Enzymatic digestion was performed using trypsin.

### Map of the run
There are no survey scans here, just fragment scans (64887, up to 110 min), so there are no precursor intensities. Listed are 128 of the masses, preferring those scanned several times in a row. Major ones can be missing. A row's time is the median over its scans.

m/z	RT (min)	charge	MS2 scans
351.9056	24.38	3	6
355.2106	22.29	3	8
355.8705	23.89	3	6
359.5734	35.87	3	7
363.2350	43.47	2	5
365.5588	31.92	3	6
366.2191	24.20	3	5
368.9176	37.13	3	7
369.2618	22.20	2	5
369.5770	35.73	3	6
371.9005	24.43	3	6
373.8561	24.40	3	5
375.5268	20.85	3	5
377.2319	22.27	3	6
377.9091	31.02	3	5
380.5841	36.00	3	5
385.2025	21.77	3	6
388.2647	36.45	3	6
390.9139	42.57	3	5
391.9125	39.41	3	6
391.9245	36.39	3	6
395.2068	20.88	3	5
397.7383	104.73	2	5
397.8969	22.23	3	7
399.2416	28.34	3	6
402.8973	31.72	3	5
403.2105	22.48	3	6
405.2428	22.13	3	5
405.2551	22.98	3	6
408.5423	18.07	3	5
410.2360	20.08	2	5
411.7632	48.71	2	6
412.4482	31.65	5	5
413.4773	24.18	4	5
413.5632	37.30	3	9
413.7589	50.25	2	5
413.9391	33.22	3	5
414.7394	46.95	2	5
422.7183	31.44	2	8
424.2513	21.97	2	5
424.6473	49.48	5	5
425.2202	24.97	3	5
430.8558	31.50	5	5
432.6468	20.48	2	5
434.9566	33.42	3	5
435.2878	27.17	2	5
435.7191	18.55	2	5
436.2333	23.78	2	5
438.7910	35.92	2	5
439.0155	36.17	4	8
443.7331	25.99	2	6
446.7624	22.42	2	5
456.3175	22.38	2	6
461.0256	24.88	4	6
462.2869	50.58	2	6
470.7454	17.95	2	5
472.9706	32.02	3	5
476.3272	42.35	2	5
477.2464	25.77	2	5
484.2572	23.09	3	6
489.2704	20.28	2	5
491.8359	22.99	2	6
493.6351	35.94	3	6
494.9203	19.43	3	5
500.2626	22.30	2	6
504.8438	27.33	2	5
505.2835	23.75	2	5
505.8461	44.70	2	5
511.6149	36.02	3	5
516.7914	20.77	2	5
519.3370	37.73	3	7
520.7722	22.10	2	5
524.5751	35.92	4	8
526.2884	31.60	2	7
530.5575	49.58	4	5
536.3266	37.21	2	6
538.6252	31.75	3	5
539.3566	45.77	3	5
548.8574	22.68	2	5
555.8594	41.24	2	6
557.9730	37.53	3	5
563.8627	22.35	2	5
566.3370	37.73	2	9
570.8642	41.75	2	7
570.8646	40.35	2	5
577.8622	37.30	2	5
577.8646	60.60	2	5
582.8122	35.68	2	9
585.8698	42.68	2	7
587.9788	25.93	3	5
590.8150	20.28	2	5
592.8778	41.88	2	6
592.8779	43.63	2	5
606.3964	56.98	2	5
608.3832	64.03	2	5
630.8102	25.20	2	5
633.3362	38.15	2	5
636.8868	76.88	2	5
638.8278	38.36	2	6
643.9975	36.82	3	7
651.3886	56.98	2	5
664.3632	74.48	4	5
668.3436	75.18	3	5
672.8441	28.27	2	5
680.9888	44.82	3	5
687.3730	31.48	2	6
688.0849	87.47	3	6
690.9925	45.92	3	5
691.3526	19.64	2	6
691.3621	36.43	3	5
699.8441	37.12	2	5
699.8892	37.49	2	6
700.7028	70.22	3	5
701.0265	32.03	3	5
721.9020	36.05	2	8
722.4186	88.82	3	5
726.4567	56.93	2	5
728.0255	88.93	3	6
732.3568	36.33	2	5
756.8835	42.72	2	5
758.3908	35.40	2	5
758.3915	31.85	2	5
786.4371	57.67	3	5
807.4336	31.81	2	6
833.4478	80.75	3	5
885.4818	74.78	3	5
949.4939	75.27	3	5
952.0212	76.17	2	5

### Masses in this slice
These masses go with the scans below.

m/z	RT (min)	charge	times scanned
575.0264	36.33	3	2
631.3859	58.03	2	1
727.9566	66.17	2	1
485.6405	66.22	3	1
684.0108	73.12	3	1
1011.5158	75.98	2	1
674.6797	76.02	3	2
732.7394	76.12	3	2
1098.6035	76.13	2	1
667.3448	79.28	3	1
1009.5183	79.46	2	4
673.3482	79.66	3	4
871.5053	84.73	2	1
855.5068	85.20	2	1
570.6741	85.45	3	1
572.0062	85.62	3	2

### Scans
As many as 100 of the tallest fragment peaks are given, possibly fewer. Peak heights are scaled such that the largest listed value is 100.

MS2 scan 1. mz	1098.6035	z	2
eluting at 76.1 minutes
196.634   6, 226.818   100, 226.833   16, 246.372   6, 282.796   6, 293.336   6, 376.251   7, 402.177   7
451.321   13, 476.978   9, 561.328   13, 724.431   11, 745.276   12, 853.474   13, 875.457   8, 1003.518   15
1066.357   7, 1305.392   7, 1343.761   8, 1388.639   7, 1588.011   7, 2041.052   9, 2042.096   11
Suggested sequence: (tmtpro)-AGQWQQVQLESWK(tmtpro) 99%
Annotation: 376.251 b1+, 451.321 y1+, 561.328 b3+, 724.431 y3+, 853.474 y4+, 875.457 b5+, 1003.518 b6+, 1343.761 b9+

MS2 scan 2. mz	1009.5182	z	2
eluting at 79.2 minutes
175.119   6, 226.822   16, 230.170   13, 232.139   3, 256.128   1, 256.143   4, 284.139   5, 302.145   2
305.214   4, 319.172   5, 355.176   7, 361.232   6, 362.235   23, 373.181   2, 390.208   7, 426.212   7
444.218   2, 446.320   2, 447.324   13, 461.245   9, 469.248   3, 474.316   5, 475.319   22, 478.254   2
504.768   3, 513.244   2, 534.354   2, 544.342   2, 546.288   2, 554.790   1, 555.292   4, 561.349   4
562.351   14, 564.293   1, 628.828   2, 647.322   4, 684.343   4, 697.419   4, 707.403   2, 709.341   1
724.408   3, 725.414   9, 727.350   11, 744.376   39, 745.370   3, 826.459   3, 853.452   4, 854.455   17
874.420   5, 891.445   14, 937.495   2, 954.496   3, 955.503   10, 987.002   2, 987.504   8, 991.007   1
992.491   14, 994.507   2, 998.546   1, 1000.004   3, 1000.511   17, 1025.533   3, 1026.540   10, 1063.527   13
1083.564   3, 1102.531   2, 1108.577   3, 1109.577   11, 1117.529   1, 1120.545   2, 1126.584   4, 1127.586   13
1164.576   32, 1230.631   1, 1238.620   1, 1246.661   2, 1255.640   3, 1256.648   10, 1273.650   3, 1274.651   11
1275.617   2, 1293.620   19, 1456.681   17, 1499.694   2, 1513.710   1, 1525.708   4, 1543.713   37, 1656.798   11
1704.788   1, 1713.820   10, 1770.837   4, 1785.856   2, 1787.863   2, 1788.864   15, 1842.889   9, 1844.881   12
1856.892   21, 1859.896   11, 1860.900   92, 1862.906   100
Suggested sequence: (tmtpro)-GISYETATFPWAASGR 99%
Annotation: 175.119 y1+, 232.139 y2+, 256.143 int. PW-CO, 284.139 int. PW, 302.145 y3-NH3+, 305.214 cleaved tag, 319.172 y3+, 355.176 int. PWA, 362.235 b1+, 373.181 y4-NH3+, 390.208 y4+, 426.212 int. PWAA, 444.218 y5-NH3+, 447.324 a2+, 461.245 y5+, 475.319 b2+, 513.244 int. PWAAS, 534.354 a3+, 544.342 b3-H2O+, 562.351 b3+, 647.322 y6+, 697.419 a4+, 707.403 b4-H2O+, 725.414 b4+, 727.350 y7-NH3+, 744.376 y7+, 826.459 a5+, 854.455 b5+, 874.420 y8-NH3+, 891.445 y8+, 937.495 b6-H2O+, 955.503 b6+, 992.491 y9+, 998.546 a7+, 1000.511 precursor-H2O++, 1026.540 b7+, 1063.527 y10+, 1109.577 b8-H2O+, 1127.586 b8+, 1164.576 y11+, 1246.661 a9+, 1256.648 b9-H2O+, 1274.651 b9+, 1275.617 y12-H2O+, 1293.620 y12+, 1456.681 y13+, 1525.708 y14-H2O+, 1543.713 y14+, 1656.798 y15+

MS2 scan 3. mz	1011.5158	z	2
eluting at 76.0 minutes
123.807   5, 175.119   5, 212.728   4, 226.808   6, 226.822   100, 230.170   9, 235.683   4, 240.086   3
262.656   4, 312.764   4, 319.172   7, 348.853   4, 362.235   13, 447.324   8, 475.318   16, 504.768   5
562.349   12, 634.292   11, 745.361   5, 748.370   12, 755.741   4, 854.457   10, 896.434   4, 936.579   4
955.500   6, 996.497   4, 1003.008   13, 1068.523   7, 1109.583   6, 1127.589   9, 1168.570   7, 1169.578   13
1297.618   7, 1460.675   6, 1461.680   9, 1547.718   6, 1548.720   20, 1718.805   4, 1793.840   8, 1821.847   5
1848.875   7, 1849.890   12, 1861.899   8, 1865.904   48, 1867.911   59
Against scan 2, this peptide measures about 4.00 Da heavier. Shared peaks include that scan's b1+, b2+, b3+, b5+, b6+, b8+, y1+ and y3+. Moved by the same mass: scan 2's y7+ to 748.370, y9+ to 996.497, y11+ to 1168.570, y12+ to 1297.618, y13+ to 1460.675.
Suggested sequence: (tmtpro)-GISYETATFPW(kyn)AASGR 85%; another sequence or form 15%
Annotation: 175.119 y1+, 319.172 y3+, 362.235 b1+, 447.324 a2+, 475.318 b2+, 562.349 b3+, 634.292 y6-NH3+, 748.370 y7+, 854.457 b5+, 955.500 b6+, 996.497 y9+, 1003.008 precursor-NH3++, 1109.583 b8-H2O+, 1127.589 b8+, 1168.570 y11+, 1297.618 y12+, 1460.675 y13+, 1461.680 y13+ M+1, 1547.718 y14+

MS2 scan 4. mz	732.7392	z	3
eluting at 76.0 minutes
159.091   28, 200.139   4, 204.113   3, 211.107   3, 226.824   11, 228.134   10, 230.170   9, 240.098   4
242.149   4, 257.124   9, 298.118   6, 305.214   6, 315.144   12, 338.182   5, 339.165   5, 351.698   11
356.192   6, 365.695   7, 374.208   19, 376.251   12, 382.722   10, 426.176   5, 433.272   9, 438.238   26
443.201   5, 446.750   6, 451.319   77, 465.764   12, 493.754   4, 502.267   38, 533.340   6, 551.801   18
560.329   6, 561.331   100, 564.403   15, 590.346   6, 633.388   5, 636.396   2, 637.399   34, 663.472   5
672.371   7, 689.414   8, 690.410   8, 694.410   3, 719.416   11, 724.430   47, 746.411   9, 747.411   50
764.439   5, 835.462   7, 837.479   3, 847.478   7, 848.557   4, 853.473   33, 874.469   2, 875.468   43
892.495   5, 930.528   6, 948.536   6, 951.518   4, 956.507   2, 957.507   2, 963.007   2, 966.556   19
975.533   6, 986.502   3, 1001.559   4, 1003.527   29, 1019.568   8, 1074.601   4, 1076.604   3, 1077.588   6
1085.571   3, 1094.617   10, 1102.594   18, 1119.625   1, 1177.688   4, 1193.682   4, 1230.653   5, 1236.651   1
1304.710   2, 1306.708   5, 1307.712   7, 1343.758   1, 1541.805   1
Same neutral mass as scan 1, in a different charge state and at about the same time. Shared peaks include that scan's b1+, b3+, b5+, b6+, y1+, y3+ and y4+.
Suggested sequence: (tmtpro)-AGQWQQVQLESWK(tmtpro) 99%
Annotation: 159.091 immonium W, 200.139 int. QV-CO, 228.134 int. QV, 242.149 int. QL, 257.124 int. QQ, 305.214 cleaved tag, 315.144 int. QW, 356.192 int. QQV, 376.251 b1+, 433.272 b2+, 443.201 int. QWQ, 451.319 y1+, 533.340 a3+, 561.331 b3+, 637.399 y2+, 719.416 a4+, 724.430 y3+, 747.411 b4+, 835.462 y4-H2O+, 847.478 a5+, 853.473 y4+, 875.468 b5+, 966.556 y5+, 975.533 a6+, 986.502 b6-NH3+, 1003.527 b6+, 1074.601 a7+, 1076.604 y6-H2O+, 1077.588 y6-NH3+, 1085.571 b7-NH3+, 1094.617 y6+, 1102.594 b7+, 1193.682 y7+, 1230.653 b8+, 1304.710 y8-NH3+, 1541.805 b11-H2O+

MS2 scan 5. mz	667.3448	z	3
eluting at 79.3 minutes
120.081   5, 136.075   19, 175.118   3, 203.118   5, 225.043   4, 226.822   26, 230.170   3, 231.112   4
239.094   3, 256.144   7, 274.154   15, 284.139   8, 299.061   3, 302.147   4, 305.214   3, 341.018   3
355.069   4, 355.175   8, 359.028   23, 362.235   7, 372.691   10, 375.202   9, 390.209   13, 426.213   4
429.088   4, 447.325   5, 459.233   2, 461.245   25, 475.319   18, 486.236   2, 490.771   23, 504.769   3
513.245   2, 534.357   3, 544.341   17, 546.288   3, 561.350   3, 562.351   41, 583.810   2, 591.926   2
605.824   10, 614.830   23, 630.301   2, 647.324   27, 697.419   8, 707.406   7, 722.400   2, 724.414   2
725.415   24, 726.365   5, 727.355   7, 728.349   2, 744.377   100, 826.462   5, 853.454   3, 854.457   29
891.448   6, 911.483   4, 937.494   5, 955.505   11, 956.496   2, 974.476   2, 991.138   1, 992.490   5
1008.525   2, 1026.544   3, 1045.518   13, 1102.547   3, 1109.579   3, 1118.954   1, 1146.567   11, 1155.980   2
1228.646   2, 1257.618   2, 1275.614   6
Relative to scan 2, the neutral mass is about 18.01 Da lighter. Shared peaks include that scan's b6+, b7+, y1+, y4+, y5+, y6+, y7+ and y8+. Shifted by that mass: scan 2's b8+ to 1109.579, y9+ to 974.476, y10+ to 1045.518, y11+ to 1146.567, y12+ to 1275.614.
Suggested sequence: (tmtpro)-GISYETAT(-h2o)FPWAASGR 80%; another sequence or form 20%
Annotation: 120.081 immonium F, 136.075 immonium Y, 175.118 y1+, 203.118 int. T(-h2o)F-CO, 231.112 int. T(-h2o)F, 256.144 int. PW-CO, 284.139 int. PW, 302.147 y3-NH3+, 305.214 cleaved tag, 355.175 int. PWA, 362.235 b1+, 372.691 y7++, 390.209 y4+, 426.213 int. PWAA, 447.325 a2+, 461.245 y5+, 475.319 b2+, 513.245 int. PWAAS, 534.357 a3+, 544.341 b3-H2O+, 562.351 b3+, 630.301 y6-NH3+, 647.324 y6+, 697.419 a4+, 707.406 b4-H2O+, 725.415 b4+, 726.365 y7-H2O+, 727.355 y7-NH3+, 744.377 y7+, 826.462 a5+, 854.457 b5+, 891.448 y8+, 937.494 b6-H2O+, 955.505 b6+, 974.476 y9+, 1008.525 b7-H2O+, 1026.544 b7+, 1045.518 y10+, 1109.579 b8+, 1146.567 y11+, 1275.614 y12+

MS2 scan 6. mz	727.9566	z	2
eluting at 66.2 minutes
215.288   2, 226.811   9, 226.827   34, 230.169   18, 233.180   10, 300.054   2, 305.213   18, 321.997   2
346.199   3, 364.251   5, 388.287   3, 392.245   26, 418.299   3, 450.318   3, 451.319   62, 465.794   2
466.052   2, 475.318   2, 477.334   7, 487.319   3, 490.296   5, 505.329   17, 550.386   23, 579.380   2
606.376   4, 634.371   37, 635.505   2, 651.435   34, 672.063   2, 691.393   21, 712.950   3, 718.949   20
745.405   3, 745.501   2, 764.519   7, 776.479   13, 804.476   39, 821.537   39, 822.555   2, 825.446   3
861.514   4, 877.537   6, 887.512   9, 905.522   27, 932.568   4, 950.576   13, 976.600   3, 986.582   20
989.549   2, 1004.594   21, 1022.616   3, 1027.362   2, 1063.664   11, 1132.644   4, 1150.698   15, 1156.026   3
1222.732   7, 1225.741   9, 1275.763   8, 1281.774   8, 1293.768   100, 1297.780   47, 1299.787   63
Suggested sequence: (tmtpro)-SLEGLTVK(tmtpro) 99%
Annotation: 305.213 cleaved tag, 364.251 a1+, 392.245 b1+, 451.319 y1+, 477.334 a2+, 487.319 b2-H2O+, 505.329 b2+, 550.386 y2+, 606.376 a3+, 634.371 b3+, 651.435 y3+, 691.393 b4+, 718.949 precursor-H2O++, 764.519 y4+, 776.479 a5+, 804.476 b5+, 821.537 y5+, 887.512 b6-H2O+, 905.522 b6+, 932.568 y6-H2O+, 950.576 y6+, 976.600 a7+, 986.582 b7-H2O+, 1004.594 b7+, 1063.664 y7+

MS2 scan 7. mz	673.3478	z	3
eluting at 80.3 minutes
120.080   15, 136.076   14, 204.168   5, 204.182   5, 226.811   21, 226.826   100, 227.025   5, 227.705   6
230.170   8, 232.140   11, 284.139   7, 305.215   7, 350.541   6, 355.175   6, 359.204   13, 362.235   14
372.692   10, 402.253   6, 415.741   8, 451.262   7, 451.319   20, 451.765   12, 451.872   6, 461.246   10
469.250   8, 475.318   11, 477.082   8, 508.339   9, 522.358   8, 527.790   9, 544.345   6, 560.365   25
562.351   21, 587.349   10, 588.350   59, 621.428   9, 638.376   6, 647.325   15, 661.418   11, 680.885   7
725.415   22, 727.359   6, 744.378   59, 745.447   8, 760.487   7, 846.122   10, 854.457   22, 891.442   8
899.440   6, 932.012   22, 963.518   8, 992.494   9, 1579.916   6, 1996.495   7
Same neutral mass as scan 2, at another charge. Recurring here: that scan's b4+, b5+, y2+, y5+, y6+, y7+, y8+ and y9+.
Suggested sequence: (tmtpro)-GISYETATFPWAASGR 99%
Annotation: 120.080 immonium F, 136.076 immonium Y, 232.140 y2+, 305.215 cleaved tag, 355.175 int. PWA, 362.235 b1+, 372.692 y7++, 461.246 y5+, 475.318 b2+, 544.345 b3-H2O+, 562.351 b3+, 647.325 y6+, 725.415 b4+, 744.378 y7+, 854.457 b5+, 891.442 y8+, 992.494 y9+

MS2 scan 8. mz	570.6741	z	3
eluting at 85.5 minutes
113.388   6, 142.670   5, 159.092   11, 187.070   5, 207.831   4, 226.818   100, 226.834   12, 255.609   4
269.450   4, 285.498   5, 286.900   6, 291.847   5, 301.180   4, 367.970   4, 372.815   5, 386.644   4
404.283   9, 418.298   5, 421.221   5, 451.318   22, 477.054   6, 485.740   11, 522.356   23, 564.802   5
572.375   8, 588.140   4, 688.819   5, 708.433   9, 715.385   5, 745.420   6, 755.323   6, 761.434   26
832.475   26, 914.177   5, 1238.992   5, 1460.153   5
Suggested sequence: (tmtpro)-LIDDAVAWAK(tmtpro) 99%
Annotation: 159.092 immonium W, 418.298 b1+, 451.318 y1+, 522.356 y2+, 708.433 y3+, 761.434 b4+, 832.475 b5+

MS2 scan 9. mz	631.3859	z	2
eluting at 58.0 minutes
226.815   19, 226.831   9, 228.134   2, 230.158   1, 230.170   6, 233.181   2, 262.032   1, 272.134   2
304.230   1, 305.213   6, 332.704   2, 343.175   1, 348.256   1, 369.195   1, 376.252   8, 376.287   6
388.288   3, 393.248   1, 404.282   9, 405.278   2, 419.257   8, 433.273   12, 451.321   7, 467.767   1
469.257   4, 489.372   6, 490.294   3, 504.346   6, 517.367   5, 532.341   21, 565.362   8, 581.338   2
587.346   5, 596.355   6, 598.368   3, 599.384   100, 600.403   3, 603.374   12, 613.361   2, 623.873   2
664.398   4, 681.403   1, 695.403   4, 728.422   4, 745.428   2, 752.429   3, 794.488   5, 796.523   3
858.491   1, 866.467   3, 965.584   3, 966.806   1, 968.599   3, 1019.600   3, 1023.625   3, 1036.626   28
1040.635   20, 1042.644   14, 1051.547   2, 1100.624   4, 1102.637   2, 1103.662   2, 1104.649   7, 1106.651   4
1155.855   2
Suggested sequence: (tmtpro)-VIM(ox)PVLNR 90%
Annotation: 272.134 y2-NH3+, 305.213 cleaved tag, 376.287 a1+, 404.282 b1+, 489.372 a2+, 517.367 b2+, 581.338 y5-NH3+, 598.368 y5+, 599.384 precursor-CH4SO++, 600.403 b3-CH4SO+, 664.398 b3+, 681.403 y6-CH4SO+, 794.488 y7-CH4SO+, 796.523 b5-CH4SO+, 858.491 y7+
Probable second peptide in the scan: (tmtpro)-QVYGNANLYNK(tmtpro), 3+, precursor 631.35. Ions: 451.321 y1+, 532.341 b2+, 565.362 y2+, 695.403 b3+, 728.422 y3+, 752.429 b4+, 866.467 b5+, 1051.547 b7+

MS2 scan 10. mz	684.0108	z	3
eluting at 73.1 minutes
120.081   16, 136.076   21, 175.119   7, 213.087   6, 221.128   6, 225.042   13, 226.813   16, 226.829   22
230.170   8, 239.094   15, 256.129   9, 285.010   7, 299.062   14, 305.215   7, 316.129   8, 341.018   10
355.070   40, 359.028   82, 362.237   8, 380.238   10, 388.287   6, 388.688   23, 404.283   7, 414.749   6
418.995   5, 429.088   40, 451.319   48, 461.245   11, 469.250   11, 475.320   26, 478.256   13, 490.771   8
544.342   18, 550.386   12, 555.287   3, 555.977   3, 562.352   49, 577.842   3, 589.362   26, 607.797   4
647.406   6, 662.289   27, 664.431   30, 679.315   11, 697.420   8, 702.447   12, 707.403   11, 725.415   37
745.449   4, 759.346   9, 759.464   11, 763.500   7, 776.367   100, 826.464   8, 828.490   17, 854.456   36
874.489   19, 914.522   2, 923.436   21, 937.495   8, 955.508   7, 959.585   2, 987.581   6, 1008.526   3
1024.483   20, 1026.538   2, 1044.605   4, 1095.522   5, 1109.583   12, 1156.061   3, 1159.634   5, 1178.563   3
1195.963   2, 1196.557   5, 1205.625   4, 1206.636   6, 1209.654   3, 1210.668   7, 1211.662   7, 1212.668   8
Relative to scan 2, the neutral mass is about 31.99 Da heavier. The peaks in common include that scan's b2+, b3+, b4+, b5+, b6+, b7+, y1+ and y5+. Shifted by that mass: that scan's y6+ to 679.315, y7+ to 776.367, y8+ to 923.436, y9+ to 1024.483, y10+ to 1095.522.
Suggested sequence: (tmtpro)-GISYETATFPW(diox)AASGR 90%
Annotation: 120.081 immonium F, 136.076 immonium Y, 175.119 y1+, 305.215 cleaved tag, 316.129 int. PW(diox), 362.237 b1+, 388.688 y7++, 461.245 y5+, 475.320 b2+, 544.342 b3-H2O+, 562.352 b3+, 662.289 y6-NH3+, 679.315 y6+, 697.420 a4+, 707.403 b4-H2O+, 725.415 b4+, 759.346 y7-NH3+, 776.367 y7+, 826.464 a5+, 854.456 b5+, 923.436 y8+, 937.495 b6-H2O+, 955.508 b6+, 1008.526 b7-H2O+, 1024.483 y9+, 1026.538 b7+, 1095.522 y10+, 1109.583 b8-H2O+, 1178.563 y11-H2O+

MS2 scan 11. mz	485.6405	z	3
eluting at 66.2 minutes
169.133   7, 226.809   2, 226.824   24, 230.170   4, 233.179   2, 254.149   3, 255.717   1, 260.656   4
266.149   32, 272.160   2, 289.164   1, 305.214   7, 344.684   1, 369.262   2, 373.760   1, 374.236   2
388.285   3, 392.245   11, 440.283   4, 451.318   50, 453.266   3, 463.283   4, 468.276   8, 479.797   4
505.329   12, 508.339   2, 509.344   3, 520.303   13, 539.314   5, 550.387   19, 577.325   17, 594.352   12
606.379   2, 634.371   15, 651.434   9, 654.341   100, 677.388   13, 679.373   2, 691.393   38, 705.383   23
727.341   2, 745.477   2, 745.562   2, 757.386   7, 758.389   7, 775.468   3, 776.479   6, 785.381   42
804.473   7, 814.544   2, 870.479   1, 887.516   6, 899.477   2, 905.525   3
Same neutral mass as scan 6, at another charge and at about the same time. Shared peaks include scan 6's b2+, b3+, b4+, b5+, b6+, y1+, y2+ and y3+.
Suggested sequence: (tmtpro)-SLEGLTVK(tmtpro) 99%
Annotation: 254.149 int. GLT-H2O, 272.160 int. GLT, 305.214 cleaved tag, 373.760 y4-H2O++, 392.245 b1+, 451.318 y1+, 505.329 b2+, 550.387 y2+, 606.379 a3+, 634.371 b3+, 651.434 y3+, 691.393 b4+, 776.479 a5+, 804.473 b5+, 887.516 b6-H2O+, 905.525 b6+

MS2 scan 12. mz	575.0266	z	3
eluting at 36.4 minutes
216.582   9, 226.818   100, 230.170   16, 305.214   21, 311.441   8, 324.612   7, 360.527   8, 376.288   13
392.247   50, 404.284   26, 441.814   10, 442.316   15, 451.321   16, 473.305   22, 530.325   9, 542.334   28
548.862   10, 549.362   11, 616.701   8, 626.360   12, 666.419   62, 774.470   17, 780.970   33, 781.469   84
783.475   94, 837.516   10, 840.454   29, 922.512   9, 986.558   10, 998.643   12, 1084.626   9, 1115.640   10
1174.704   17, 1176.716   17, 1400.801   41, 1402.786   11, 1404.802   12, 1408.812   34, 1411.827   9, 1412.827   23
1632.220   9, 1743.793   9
Suggested sequence: (tmtpro)-SPHVDK(tmtpro)K(tmtpro) 99%
Annotation: 305.214 cleaved tag, 392.247 b1+, 442.316 y2++, 451.321 y1+, 549.362 y4++, 626.360 b3+, 666.419 y6++, 840.454 b5+, 998.643 y3+

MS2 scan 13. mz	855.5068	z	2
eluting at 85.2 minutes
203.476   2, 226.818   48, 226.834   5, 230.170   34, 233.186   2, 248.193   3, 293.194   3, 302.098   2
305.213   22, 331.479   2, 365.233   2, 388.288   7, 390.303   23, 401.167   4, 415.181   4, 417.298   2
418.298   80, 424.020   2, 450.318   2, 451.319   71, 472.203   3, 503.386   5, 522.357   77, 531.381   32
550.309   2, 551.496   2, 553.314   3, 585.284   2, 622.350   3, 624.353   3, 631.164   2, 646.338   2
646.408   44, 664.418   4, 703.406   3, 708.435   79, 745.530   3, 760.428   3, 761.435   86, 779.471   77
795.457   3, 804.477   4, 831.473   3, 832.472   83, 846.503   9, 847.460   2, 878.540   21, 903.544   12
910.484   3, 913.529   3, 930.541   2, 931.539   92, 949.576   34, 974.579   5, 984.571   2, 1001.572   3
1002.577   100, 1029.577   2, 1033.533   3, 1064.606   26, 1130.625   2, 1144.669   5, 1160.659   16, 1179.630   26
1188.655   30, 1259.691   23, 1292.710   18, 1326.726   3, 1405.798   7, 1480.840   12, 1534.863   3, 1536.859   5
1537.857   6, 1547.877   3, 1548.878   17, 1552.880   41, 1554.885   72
The same neutral mass as scan 8, in a different charge state and at about the same time. Shared peaks include that scan's b1+, b4+, b5+, y1+, y2+ and y3+.
Suggested sequence: (tmtpro)-LIDDAVAWAK(tmtpro) 99%
Annotation: 302.098 int. DDA, 305.213 cleaved tag, 390.303 a1+, 401.167 int. DDAV, 415.181 int. IDDA, 418.298 b1+, 451.319 y1+, 503.386 a2+, 522.357 y2+, 531.381 b2+, 646.408 b3+, 708.435 y3+, 761.435 b4+, 779.471 y4+, 804.477 a5+, 832.472 b5+, 846.503 precursor-H2O++, 878.540 y5+, 903.544 a6+, 913.529 b6-H2O+, 931.539 b6+, 949.576 y6+, 974.579 a7+, 984.571 b7-H2O+, 1002.577 b7+, 1064.606 y7+, 1160.659 a8+, 1179.630 y8+, 1188.655 b8+, 1259.691 b9+, 1292.710 y9+

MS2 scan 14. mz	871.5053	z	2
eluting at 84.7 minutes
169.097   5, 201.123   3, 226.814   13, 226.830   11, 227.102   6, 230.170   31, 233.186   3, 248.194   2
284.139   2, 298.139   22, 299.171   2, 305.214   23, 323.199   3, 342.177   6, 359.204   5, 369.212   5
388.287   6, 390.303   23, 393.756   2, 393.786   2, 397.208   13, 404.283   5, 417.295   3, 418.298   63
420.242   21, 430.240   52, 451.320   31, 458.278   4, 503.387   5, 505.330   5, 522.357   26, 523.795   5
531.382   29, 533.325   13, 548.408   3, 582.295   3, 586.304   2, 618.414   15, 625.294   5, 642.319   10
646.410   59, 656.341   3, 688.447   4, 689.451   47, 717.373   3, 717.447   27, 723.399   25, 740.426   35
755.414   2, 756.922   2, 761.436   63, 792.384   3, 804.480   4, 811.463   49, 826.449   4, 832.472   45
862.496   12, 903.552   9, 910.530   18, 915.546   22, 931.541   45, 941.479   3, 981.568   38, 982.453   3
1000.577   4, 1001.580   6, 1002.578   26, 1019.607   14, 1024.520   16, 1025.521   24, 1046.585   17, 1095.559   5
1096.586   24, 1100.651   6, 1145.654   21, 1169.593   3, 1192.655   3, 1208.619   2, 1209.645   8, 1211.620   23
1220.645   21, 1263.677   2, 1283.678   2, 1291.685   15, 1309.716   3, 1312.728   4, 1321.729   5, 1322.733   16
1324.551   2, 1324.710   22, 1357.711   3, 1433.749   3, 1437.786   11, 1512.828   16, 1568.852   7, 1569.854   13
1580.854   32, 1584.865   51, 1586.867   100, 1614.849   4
Relative to scan 8, this peptide measures about 32.00 Da heavier. Shared peaks include scan 8's b1+, b4+, b5+, y1+ and y2+. Moved by the same mass: that scan's y3+ to 740.426.
Suggested sequence: (tmtpro)-LIDDAVAW(diox)AK(tmtpro) 90%
Annotation: 305.214 cleaved tag, 390.303 a1+, 418.298 b1+, 451.320 y1+, 503.387 a2+, 505.330 y2-NH3+, 522.357 y2+, 531.382 b2+, 618.414 a3+, 646.410 b3+, 723.399 y3-NH3+, 740.426 y3+, 761.436 b4+, 804.480 a5+, 811.463 y4+, 832.472 b5+, 862.496 precursor-H2O++, 903.552 a6+, 910.530 y5+, 931.541 b6+, 981.568 y6+, 1002.578 b7+, 1096.586 y7+, 1192.655 a8+, 1211.620 y8+, 1220.645 b8+, 1291.685 b9+, 1324.710 y9+

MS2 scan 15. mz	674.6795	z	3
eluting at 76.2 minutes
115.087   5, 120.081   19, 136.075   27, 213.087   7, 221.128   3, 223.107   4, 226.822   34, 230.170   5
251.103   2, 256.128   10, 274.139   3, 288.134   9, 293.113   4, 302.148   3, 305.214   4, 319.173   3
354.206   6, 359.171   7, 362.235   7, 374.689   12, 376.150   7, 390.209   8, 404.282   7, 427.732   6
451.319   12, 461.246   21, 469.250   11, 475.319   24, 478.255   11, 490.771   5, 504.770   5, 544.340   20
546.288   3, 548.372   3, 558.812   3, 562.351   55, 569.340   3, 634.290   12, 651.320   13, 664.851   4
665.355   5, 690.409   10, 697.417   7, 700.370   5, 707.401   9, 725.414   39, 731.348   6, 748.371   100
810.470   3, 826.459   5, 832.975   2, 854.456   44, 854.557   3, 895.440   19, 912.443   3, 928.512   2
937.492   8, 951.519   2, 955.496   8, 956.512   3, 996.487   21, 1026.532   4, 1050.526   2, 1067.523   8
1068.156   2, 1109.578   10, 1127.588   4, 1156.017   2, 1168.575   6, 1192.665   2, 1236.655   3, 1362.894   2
Same neutral mass as scan 3, at another charge and at about the same time. The peaks in common include that scan's b3+, b5+, b6+, b8+, y3+, y7+, y9+ and y11+.
Suggested sequence: (tmtpro)-GISYETATFPW(kyn)AASGR 90%
Annotation: 120.081 immonium F, 136.075 immonium Y, 223.107 int. SY-CO, 251.103 int. SY, 256.128 int. TAT-H2O, 274.139 int. TAT, 288.134 int. PW(kyn), 293.113 int. YE, 302.148 y3-NH3+, 305.214 cleaved tag, 319.173 y3+, 359.171 int. PW(kyn)A, 362.235 b1+, 374.689 y7++, 390.209 y4+, 461.246 y5+, 475.319 b2+, 544.340 b3-H2O+, 562.351 b3+, 634.290 y6-NH3+, 651.320 y6+, 697.417 a4+, 707.401 b4-H2O+, 725.414 b4+, 731.348 y7-NH3+, 748.371 y7+, 826.459 a5+, 854.456 b5+, 895.440 y8+, 937.492 b6-H2O+, 955.496 b6+, 996.487 y9+, 1026.532 b7+, 1067.523 y10+, 1109.578 b8-H2O+, 1127.588 b8+, 1168.575 y11+

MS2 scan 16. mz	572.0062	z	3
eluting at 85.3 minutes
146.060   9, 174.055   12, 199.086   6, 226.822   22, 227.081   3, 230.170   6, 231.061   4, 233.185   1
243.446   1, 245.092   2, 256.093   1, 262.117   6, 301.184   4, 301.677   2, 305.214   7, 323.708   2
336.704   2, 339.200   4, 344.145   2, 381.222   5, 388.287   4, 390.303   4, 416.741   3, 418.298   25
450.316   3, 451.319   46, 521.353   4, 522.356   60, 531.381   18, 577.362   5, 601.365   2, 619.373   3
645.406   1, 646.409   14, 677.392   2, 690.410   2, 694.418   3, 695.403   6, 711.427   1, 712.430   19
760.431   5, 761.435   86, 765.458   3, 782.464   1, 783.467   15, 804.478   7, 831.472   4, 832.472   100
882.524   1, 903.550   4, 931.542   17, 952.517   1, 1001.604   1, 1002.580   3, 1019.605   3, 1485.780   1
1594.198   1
Relative to scan 8, the neutral mass is about 4.00 Da heavier. The peaks in common include scan 8's b1+, b4+, b5+, y1+ and y2+. Shifted by that mass: that scan's y3+ to 712.430.
Suggested sequence: (tmtpro)-LIDDAVAW(kyn)AK(tmtpro) 90%
Annotation: 231.061 int. DD, 262.117 int. AW(kyn), 305.214 cleaved tag, 344.145 int. IDD, 390.303 a1+, 418.298 b1+, 451.319 y1+, 522.356 y2+, 531.381 b2+, 646.409 b3+, 694.418 y3-H2O+, 695.403 y3-NH3+, 712.430 y3+, 761.435 b4+, 765.458 y4-H2O+, 783.467 y4+, 804.478 a5+, 832.472 b5+, 903.550 a6+, 931.542 b6+, 1002.580 b7+

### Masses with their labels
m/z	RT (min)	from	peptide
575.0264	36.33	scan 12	(tmtpro)-SPHVDK(tmtpro)K(tmtpro)
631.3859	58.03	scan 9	(tmtpro)-VIM(ox)PVLNR
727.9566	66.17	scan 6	(tmtpro)-SLEGLTVK(tmtpro)
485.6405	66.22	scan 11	(tmtpro)-SLEGLTVK(tmtpro)
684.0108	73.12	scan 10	(tmtpro)-GISYETATFPW(diox)AASGR
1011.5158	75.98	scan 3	(tmtpro)-GISYETATFPW(kyn)AASGR
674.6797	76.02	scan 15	(tmtpro)-GISYETATFPW(kyn)AASGR
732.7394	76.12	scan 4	(tmtpro)-AGQWQQVQLESWK(tmtpro)
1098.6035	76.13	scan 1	(tmtpro)-AGQWQQVQLESWK(tmtpro)
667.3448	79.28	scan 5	(tmtpro)-GISYETAT(-h2o)FPWAASGR (uncertain)
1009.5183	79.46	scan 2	(tmtpro)-GISYETATFPWAASGR
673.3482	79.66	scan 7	(tmtpro)-GISYETATFPWAASGR
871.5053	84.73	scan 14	(tmtpro)-LIDDAVAW(diox)AK(tmtpro)
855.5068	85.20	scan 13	(tmtpro)-LIDDAVAWAK(tmtpro)
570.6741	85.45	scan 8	(tmtpro)-LIDDAVAWAK(tmtpro)
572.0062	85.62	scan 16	(tmtpro)-LIDDAVAW(kyn)AK(tmtpro)